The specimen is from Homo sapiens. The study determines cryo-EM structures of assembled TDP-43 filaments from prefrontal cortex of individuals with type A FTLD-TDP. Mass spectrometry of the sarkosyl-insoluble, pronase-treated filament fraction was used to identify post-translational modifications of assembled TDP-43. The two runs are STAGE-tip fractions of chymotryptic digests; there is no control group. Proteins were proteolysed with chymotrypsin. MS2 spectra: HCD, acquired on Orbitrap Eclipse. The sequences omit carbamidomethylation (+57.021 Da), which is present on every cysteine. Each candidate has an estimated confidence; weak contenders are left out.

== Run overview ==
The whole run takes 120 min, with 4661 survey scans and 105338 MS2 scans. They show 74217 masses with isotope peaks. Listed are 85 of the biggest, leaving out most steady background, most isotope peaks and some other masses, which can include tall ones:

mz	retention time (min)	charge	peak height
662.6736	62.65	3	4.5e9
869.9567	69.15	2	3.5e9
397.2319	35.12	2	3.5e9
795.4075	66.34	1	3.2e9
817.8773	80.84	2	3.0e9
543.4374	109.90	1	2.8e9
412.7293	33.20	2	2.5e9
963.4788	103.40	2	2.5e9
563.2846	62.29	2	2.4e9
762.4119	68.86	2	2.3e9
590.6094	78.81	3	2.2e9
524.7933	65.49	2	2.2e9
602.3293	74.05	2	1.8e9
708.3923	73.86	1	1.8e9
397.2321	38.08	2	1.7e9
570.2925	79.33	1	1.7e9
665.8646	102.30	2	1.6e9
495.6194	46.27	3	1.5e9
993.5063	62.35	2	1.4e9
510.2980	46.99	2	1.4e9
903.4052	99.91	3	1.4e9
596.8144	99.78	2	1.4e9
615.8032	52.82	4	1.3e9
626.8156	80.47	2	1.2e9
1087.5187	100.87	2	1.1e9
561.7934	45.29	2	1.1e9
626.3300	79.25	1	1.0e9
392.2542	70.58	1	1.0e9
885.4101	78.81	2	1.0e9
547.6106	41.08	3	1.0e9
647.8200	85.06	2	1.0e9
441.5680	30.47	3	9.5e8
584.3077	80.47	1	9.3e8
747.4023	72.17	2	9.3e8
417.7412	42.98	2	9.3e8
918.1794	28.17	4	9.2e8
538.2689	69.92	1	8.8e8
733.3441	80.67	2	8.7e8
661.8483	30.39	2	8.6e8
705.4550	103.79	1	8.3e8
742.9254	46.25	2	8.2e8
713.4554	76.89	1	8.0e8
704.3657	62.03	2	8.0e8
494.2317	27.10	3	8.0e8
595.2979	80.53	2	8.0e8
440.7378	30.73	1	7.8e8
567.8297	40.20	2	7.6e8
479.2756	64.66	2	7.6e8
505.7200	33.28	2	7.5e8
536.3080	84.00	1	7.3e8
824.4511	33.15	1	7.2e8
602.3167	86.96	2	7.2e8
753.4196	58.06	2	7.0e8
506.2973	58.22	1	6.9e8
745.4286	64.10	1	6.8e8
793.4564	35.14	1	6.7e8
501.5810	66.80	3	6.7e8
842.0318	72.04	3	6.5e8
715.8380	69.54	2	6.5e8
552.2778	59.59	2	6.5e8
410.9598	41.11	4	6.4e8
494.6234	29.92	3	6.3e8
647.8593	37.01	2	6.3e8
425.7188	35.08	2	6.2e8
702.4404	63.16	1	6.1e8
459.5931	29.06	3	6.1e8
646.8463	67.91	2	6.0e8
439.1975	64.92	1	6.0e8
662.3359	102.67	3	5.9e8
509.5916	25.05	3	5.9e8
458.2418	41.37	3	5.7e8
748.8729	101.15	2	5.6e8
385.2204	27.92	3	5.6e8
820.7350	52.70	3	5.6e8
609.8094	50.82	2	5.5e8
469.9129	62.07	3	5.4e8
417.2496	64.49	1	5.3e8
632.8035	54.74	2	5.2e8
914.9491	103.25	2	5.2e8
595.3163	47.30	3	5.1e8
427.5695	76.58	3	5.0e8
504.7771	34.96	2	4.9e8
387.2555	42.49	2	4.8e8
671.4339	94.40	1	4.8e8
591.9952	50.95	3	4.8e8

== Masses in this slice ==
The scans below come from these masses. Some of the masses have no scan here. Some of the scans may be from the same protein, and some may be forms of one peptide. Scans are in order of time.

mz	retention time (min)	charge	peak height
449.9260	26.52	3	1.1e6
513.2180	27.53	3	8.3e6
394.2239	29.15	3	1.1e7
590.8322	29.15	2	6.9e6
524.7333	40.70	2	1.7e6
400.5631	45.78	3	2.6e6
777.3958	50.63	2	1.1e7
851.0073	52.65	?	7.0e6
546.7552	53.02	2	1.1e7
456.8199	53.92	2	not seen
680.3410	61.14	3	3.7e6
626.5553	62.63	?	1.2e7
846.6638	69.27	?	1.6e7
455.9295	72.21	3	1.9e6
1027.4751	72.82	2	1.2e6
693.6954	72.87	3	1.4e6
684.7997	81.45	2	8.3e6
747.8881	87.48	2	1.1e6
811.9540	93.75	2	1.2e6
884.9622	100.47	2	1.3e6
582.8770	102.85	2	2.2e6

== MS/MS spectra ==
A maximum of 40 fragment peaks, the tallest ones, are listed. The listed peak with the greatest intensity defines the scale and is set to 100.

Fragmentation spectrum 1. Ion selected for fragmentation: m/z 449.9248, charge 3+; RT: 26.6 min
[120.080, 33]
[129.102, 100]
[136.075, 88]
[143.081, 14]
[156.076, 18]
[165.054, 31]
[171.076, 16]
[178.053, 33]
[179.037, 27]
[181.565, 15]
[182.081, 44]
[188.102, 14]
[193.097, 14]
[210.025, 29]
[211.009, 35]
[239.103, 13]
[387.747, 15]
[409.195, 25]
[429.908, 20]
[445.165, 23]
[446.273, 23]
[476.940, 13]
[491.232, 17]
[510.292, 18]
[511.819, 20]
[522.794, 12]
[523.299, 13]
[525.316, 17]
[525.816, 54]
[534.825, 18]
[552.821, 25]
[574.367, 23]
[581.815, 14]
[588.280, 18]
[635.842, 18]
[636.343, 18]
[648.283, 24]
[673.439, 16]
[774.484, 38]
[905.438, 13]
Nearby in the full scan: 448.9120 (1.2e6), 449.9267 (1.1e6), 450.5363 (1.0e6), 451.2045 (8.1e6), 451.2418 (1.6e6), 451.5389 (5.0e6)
Best match: NTTSAVTVKSAIR
Certainty: 0.90
Next best: none
Peak identities:
- 188.10: a2
- 387.75: y7++
- 446.27: y4
- 574.37: y5
- 673.44: y6
- 774.48: y7

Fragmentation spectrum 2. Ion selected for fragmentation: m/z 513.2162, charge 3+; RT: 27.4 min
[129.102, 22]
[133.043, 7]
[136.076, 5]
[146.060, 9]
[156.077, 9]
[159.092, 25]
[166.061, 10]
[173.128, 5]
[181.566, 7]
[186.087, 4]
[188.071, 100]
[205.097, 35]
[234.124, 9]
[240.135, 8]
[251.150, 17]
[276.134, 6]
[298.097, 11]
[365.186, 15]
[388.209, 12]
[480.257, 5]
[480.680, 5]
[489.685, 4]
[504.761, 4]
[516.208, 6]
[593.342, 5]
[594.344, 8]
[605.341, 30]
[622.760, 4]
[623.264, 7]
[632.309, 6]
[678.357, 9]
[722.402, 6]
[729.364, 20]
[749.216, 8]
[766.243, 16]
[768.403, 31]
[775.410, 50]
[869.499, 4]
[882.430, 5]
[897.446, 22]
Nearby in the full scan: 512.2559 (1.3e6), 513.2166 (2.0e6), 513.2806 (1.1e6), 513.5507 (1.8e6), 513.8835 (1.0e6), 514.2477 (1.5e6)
Best match: HCGSCM(ox)KTVAGGAW
Certainty: 0.90
Next best: none
Peak identities:
- 133.04: imm C(cam)
- 159.09: imm W
- 205.10: y1
- 276.13: y2
- 298.10: b2
- 480.68: b8-H2O++
- 489.69: b8++
- 749.22: b6

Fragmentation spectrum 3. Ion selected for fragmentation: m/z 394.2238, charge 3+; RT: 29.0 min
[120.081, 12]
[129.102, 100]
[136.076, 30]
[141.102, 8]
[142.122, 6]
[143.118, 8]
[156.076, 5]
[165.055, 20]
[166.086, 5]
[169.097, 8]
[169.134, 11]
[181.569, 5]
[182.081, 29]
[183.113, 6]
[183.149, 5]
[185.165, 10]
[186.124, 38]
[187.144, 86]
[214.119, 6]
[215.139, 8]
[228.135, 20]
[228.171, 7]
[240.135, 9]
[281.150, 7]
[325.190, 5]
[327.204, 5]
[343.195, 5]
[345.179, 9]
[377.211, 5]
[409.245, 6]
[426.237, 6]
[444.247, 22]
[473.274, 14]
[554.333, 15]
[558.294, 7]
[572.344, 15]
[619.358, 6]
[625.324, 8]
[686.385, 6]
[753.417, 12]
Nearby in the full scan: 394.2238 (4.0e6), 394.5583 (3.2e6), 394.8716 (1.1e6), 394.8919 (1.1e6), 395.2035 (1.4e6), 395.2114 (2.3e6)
Best match: TLNVKSEKVY
Certainty: 0.99
Next best: none
Peak identities:
- 136.08: imm Y
- 182.08: y1
- 187.14: a2
- 215.14: b2
- 281.15: y2
- 327.20: int(LNV)
- 345.18: int(KSE)
- 377.21: y6++
- 409.25: y3
- 444.25: int(VKSE)
- 473.27: int(KSEK)
- 625.32: y5
- 753.42: y6

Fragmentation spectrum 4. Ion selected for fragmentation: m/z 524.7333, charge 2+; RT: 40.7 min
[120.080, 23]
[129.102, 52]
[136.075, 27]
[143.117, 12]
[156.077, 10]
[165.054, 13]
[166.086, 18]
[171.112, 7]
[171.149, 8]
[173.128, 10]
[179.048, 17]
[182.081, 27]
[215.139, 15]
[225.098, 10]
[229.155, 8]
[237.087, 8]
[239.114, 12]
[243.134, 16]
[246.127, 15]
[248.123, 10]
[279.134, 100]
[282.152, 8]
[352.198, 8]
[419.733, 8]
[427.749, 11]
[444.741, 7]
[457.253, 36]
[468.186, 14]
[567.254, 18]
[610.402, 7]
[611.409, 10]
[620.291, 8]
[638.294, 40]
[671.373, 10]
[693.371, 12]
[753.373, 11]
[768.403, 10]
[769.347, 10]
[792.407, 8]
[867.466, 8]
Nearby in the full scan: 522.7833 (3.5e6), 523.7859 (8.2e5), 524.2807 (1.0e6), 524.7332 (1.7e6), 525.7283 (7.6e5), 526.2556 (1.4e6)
Best match: SHDQVAMPY selected as M+1
Certainty: 0.99
Next best: none
Peak identities:
- 136.08: imm Y
- 182.08: y1
- 225.10: b2
- 279.13: y2
- 468.19: b4
- 567.25: b5
- 620.29: b6-H2O
- 638.29: b6

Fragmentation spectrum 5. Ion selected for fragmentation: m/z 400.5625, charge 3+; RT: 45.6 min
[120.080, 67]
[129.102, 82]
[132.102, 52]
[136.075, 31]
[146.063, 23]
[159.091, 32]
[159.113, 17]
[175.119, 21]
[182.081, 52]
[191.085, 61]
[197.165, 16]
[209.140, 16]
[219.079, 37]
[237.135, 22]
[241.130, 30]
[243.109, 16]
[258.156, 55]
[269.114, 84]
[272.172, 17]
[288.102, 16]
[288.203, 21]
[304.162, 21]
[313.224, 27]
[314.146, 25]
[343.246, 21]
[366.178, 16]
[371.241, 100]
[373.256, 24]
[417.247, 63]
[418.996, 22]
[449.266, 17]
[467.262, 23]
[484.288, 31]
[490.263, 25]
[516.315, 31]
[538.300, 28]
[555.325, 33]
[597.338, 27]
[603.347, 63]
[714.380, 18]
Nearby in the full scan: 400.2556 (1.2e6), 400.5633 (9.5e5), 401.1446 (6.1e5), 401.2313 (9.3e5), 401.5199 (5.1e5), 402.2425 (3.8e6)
Best match: TRLPESVERL
Certainty: 0.99
Next best: none
Peak identities:
- 132.10: y1
- 241.13: b2-NH3
- 258.16: b2
- 288.20: y2
- 343.25: a3
- 371.24: b3
- 417.25: y3
- 516.32: y4
- 597.34: b5
- 603.35: y5
- 714.38: y6-H2O

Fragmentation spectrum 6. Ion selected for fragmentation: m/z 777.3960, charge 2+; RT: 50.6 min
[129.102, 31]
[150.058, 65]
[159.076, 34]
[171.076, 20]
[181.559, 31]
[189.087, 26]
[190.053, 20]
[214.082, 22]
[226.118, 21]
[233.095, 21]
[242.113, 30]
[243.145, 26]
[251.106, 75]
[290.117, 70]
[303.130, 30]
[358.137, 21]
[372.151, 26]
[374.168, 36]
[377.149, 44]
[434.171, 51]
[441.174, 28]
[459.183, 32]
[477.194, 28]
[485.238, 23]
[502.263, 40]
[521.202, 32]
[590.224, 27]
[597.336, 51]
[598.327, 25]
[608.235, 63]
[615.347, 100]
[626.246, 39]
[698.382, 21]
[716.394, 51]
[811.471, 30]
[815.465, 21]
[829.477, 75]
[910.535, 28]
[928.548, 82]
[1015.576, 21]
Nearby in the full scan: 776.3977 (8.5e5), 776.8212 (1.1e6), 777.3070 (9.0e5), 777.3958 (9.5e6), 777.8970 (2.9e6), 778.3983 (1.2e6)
Best match: TSANKITLVSSGSGTM
Certainty: 0.99
Next best: none
Peak identities:
- 150.06: y1
- 159.08: int(SA)
- 171.08: b2-H2O
- 189.09: b2
- 233.10: y2-H2O
- 242.11: b3-H2O
- 243.15: int(NK)
- 251.11: y2
- 290.12: y3-H2O
- 303.13: int(GSGT)
- 374.17: b4
- 377.15: y4-H2O
- 434.17: y5-H2O
- 485.24: b5-NH3
- 502.26: b5
- 521.20: y6-H2O
- 597.34: b6-H2O
- 608.24: y7-H2O
- 615.35: b6
- 626.25: y7
- 698.38: b7-H2O
- 716.39: b7
- 811.47: b8-H2O
- 829.48: b8
- 910.54: b9-H2O
- 928.55: b9
- 1015.58: b10

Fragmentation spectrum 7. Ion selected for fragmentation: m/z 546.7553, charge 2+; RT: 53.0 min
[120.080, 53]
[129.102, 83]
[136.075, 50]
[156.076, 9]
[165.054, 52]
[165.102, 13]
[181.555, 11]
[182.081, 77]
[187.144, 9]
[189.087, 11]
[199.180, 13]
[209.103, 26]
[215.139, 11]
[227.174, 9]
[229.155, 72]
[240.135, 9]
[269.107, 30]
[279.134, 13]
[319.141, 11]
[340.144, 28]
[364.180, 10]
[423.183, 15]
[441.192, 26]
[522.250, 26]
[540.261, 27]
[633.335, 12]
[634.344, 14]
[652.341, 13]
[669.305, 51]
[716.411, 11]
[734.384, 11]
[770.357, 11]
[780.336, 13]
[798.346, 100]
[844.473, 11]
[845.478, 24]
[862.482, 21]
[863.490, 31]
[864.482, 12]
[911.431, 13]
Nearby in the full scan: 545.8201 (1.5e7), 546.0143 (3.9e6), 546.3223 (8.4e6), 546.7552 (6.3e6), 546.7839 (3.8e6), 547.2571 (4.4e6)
Best match: AHMTVEEIY
Certainty: 0.99
Next best: none
Peak identities:
- 136.08: imm Y
- 182.08: y1
- 209.10: b2
- 269.11: int(HM)
- 340.14: b3
- 423.18: b4-H2O
- 441.19: b4
- 522.25: b5-H2O
- 540.26: b5
- 669.31: b6
- 770.36: a7
- 780.34: b7-H2O
- 798.35: b7
- 911.43: b8

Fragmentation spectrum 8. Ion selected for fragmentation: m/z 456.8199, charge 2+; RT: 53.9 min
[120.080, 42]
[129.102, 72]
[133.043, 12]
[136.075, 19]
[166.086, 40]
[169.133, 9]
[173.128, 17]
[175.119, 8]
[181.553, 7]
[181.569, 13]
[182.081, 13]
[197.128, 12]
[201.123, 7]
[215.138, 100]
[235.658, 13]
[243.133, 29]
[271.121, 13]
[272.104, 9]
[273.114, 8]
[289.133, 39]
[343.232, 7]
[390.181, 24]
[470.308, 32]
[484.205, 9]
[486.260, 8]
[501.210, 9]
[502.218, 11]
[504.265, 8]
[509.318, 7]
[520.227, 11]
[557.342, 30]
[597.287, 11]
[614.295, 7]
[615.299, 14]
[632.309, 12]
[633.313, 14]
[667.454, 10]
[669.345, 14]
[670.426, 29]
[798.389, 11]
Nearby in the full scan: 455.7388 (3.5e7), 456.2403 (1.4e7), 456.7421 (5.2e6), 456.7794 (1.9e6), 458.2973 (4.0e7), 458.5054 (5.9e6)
Best match: unassigned

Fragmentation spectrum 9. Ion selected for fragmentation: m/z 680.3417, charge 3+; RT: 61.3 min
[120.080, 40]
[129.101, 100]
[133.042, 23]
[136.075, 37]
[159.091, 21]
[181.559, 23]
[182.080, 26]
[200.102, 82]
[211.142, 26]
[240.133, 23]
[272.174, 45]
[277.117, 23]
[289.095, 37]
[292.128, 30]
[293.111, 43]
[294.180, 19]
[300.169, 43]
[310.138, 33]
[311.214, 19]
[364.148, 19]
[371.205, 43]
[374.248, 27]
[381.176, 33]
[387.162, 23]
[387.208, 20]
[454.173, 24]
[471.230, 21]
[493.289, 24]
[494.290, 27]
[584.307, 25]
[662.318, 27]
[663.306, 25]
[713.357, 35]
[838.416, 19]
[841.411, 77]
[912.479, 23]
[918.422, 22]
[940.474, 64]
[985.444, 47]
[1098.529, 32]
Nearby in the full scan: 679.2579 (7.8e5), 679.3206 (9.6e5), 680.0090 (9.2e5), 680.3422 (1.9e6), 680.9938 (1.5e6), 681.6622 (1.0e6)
Best match: DRAQIEQVIANCEHKNL selected as M+1
Certainty: 0.90
Next best: none
Peak identities:
- 133.04: imm C(cam)
- 471.23: b4
- 584.31: b5
- 713.36: b6
- 841.41: b7
- 912.48: a8
- 940.47: b8
- 985.44: y8
- 1098.53: y9

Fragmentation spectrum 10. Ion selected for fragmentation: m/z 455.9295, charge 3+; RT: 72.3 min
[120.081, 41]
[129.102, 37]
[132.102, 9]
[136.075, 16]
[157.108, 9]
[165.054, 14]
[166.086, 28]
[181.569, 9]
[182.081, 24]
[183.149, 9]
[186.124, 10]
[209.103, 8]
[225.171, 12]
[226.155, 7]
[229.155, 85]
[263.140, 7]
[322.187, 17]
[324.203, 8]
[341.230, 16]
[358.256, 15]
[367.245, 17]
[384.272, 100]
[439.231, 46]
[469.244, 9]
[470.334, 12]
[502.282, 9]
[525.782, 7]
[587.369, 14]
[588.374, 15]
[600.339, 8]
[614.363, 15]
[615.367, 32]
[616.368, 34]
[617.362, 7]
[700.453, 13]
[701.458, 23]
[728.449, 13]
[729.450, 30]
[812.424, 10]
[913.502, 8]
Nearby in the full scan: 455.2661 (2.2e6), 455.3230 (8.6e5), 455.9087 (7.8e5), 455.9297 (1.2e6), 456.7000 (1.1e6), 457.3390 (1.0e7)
Best match: LGKTEAEIAHIAL
Certainty: 0.90
Next best: none
Peak identities:
- 132.10: y1
- 525.78: b10++
- 600.34: b6
- 913.50: b9

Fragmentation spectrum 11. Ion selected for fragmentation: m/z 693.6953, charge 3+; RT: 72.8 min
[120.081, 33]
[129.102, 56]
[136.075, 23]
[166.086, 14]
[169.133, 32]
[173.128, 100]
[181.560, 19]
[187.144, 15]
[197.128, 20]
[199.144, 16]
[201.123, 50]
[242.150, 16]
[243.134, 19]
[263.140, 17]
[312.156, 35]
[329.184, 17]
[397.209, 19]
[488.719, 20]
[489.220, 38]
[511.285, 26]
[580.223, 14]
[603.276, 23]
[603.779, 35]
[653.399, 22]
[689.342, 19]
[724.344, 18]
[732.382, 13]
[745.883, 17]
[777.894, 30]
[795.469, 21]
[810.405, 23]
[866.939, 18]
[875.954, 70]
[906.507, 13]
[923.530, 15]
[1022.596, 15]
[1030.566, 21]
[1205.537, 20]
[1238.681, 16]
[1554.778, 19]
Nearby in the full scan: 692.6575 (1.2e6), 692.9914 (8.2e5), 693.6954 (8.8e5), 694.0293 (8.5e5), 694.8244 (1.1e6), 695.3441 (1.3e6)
Best match: SLQPVDSNSEVQGKVHLEL
Certainty: 0.90
Next best: none
Peak identities:
- 169.13: int(PV-CO)
- 173.13: a2
- 197.13: int(PV)
- 201.12: b2
- 242.15: int(LQ)
- 243.13: y2-H2O
- 312.16: b3-NH3
- 329.18: b3
- 511.29: y4
- 777.89: y14++
- 795.47: y7
- 866.94: y16-H2O++
- 875.95: y16++
- 906.51: y8-NH3
- 923.53: y8
- 1022.60: y9
- 1238.68: y11
- 1554.78: y14

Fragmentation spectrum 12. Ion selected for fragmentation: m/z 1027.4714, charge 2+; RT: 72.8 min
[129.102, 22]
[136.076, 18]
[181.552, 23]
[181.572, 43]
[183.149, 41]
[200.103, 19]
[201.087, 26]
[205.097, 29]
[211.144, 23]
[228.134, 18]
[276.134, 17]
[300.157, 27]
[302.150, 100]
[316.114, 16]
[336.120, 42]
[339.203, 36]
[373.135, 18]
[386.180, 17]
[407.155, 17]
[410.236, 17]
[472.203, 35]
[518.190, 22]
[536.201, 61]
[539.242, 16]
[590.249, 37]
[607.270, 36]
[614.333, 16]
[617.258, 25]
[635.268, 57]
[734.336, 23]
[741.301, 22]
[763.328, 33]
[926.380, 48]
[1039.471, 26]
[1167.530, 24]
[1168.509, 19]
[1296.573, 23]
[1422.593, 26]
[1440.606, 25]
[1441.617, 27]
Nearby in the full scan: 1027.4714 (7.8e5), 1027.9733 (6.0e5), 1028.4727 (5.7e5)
Best match: LCGAHSDGQLQEGSPIQAW
Certainty: 0.99
Next best: none
Peak identities:
- 205.10: y1
- 276.13: y2
- 339.20: int(PIQ)
- 539.24: b5
- 614.33: y5
- 741.30: b7
- 926.38: b9
- 1039.47: b10
- 1167.53: b11
- 1296.57: b12
- 1422.59: b14-H2O
- 1440.61: b14
- 1441.62: b14 13C

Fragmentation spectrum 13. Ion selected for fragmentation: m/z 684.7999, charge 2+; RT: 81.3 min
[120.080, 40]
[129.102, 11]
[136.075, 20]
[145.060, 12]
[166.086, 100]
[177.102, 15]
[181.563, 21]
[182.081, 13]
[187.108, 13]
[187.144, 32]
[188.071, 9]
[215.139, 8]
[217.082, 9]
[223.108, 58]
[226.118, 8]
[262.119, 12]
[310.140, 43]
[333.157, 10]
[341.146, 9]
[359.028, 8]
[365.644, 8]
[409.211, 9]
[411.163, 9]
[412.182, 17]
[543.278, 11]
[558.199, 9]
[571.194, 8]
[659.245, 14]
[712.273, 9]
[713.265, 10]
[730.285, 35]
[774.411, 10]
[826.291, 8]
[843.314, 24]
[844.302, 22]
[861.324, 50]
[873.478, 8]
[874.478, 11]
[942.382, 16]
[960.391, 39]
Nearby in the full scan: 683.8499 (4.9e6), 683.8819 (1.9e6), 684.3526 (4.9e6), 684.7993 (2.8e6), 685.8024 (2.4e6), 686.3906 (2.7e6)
Best match: TCGPNEAMVVSGF
Certainty: 0.99
Next best: none
Peak identities:
- 120.08: imm F
- 145.06: int(SG)
- 166.09: y1
- 187.11: int(VS)
- 223.11: y2
- 310.14: y3
- 341.15: int(PNE)
- 409.21: y4
- 412.18: int(PNEA)
- 659.25: b6
- 712.27: b7-H2O
- 730.29: b7
- 843.31: b8-H2O
- 844.30: b8-NH3
- 861.32: b8
- 942.38: b9-H2O
- 960.39: b9

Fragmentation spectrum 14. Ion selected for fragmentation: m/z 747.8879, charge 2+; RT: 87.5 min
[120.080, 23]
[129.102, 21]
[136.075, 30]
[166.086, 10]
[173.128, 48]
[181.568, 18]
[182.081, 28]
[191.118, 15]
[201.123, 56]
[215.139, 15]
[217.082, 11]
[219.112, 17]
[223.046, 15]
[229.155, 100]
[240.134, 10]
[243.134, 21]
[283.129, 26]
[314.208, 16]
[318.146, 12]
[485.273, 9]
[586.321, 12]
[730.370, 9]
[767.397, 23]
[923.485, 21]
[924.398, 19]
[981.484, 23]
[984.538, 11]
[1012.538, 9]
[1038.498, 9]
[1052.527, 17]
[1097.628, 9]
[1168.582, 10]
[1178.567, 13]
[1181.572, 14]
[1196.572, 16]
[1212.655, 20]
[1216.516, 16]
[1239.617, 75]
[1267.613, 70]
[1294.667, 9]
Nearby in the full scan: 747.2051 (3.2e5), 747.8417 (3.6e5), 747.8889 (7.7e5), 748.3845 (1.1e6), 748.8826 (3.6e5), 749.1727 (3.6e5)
Best match: SLLEEGVKQLDTY
Certainty: 0.99
Next best: none
Peak identities:
- 136.08: imm Y
- 173.13: a2
- 182.08: y1
- 201.12: b2
- 283.13: y2
- 314.21: b3
- 485.27: int(KQLD)
- 767.40: y6
- 923.49: y8
- 984.54: b9
- 1052.53: y9
- 1097.63: b10
- 1181.57: y10
- 1212.66: b11
- 1294.67: y11

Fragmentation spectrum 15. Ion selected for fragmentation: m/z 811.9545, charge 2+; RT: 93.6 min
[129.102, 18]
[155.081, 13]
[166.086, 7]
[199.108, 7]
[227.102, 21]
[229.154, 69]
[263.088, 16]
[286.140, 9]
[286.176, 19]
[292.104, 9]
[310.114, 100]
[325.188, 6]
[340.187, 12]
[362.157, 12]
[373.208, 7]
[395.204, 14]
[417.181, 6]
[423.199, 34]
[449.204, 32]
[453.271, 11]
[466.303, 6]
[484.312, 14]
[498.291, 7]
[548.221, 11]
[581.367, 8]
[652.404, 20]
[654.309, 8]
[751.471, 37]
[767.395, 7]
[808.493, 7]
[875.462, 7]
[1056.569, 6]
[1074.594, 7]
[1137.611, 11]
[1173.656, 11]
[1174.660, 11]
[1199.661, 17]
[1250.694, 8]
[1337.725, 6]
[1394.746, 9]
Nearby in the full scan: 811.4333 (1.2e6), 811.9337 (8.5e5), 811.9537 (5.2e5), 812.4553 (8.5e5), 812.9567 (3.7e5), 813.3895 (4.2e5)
Best match: LEKLPQVAEEISGPL
Certainty: 0.99
Next best: none
Peak identities:
- 229.15: y2
- 286.18: y3
- 325.19: int(PQV)
- 373.21: y4
- 466.30: b4-H2O
- 484.31: b4
- 581.37: b5
- 654.31: int(PQVAEE)
- 808.49: b7
- 1137.61: b10
- 1250.69: b11
- 1337.73: b12
- 1394.75: b13

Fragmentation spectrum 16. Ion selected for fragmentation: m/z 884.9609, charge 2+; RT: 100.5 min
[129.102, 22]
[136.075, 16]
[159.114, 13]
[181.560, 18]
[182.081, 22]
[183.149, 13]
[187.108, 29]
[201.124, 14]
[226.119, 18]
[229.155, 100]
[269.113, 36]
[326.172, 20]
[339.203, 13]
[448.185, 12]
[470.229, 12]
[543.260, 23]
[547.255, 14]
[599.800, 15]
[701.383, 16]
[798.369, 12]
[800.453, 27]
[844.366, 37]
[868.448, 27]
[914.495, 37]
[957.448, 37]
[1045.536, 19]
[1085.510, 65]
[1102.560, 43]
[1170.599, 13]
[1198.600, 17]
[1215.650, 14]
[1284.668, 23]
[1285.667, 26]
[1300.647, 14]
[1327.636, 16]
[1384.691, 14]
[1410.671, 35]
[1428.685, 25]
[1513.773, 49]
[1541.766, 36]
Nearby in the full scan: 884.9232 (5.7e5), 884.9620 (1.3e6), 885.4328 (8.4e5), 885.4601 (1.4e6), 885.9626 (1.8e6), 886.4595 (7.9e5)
Best match: KVASSDLVNMGISVVSY
Certainty: 0.99
Next best: none
Peak identities:
- 136.08: imm Y
- 159.11: int(SV-CO)
- 182.08: y1
- 187.11: int(SV)
- 201.12: int(IS)
- 269.11: y2
- 701.38: b7
- 800.45: b8
- 914.50: b9
- 1045.54: b10
- 1102.56: b11
- 1215.65: b12
- 1284.67: b13-H2O
- 1285.67: b13-H2O 13C
- 1541.77: y15

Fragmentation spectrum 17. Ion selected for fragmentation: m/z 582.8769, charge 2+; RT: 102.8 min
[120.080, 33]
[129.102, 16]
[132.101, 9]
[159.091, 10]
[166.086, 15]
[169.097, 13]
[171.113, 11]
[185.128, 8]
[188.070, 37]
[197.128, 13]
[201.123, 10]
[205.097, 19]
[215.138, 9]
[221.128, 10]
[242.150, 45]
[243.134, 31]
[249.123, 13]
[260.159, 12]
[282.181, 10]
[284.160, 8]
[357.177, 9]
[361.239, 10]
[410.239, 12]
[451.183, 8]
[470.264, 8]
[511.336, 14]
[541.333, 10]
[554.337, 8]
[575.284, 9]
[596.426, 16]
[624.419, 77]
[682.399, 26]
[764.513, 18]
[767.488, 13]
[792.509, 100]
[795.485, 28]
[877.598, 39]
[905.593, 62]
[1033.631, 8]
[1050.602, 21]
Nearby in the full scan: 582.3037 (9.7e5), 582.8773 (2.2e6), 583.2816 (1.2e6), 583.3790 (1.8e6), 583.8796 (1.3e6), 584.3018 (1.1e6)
Best match: RQILLPALQL
Certainty: 0.99
Next best: none
Peak identities:
- 132.10: y1
- 169.10: int(PA)
- 185.13: int(AL)
- 242.15: y2-H2O
- 243.13: y2-NH3
- 260.16: y2
- 282.18: int(LPA)
- 361.24: b6++
- 410.24: int(PALQ)
- 511.34: b4
- 541.33: y5
- 596.43: a5
- 624.42: b5
- 764.51: a7
- 767.49: y7
- 792.51: b7
- 877.60: a8
- 905.59: b8
- 1033.63: b9

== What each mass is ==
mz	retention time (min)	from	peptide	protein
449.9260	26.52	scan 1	NTTSAVTVKSAIR	RPL37A
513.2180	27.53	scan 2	HCGSCM(ox)KTVAGGAW	RPL37A
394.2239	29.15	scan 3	TLNVKSEKVY	FLOT1
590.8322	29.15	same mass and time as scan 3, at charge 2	TLNVKSEKVY	FLOT1
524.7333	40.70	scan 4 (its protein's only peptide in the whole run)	SHDQVAMPY selected as M+1	JAGN1 (rests on one peptide)
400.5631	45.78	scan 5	TRLPESVERL	FLOT1
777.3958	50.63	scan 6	TSANKITLVSSGSGTM	FLOT1
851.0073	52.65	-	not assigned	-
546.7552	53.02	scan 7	AHMTVEEIY	FLOT1
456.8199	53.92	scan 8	not assigned	-
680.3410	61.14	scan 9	DRAQIEQVIANCEHKNL selected as M+1	NUP205
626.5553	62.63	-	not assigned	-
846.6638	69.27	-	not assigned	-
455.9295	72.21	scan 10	LGKTEAEIAHIAL	FLOT1
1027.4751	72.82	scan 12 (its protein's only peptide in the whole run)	LCGAHSDGQLQEGSPIQAW	PIGR (rests on one peptide)
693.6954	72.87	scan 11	SLQPVDSNSEVQGKVHLEL	RASA2
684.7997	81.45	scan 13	TCGPNEAMVVSGF	FLOT1
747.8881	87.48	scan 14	SLLEEGVKQLDTY	NUP205
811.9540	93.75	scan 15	LEKLPQVAEEISGPL	FLOT1
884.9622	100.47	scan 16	KVASSDLVNMGISVVSY	FLOT1
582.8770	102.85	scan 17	RQILLPALQL	NUP205

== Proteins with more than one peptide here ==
- Scans 1 and 2: 2 peptides of Large ribosomal subunit protein eL43 (RPL37A, P61513). These scans cover residues 56-69 and 72-84 of its 92 residues.
- Scans 3, 5, 6, 7, 10, 13, 15 and 16: 8 peptides of Flotillin-1 (FLOT1, O75955). These scans cover residues 4-16, 47-56, 89-101, 113-121, 133-149, 358-388 and 402-411 of its 427 residues.
- Scans 9, 14 and 17: 3 peptides of Nuclear pore complex protein Nup205 (NUP205, Q92621). These scans cover residues 821-833, 1205-1221 and 1617-1626 of its 2012 residues.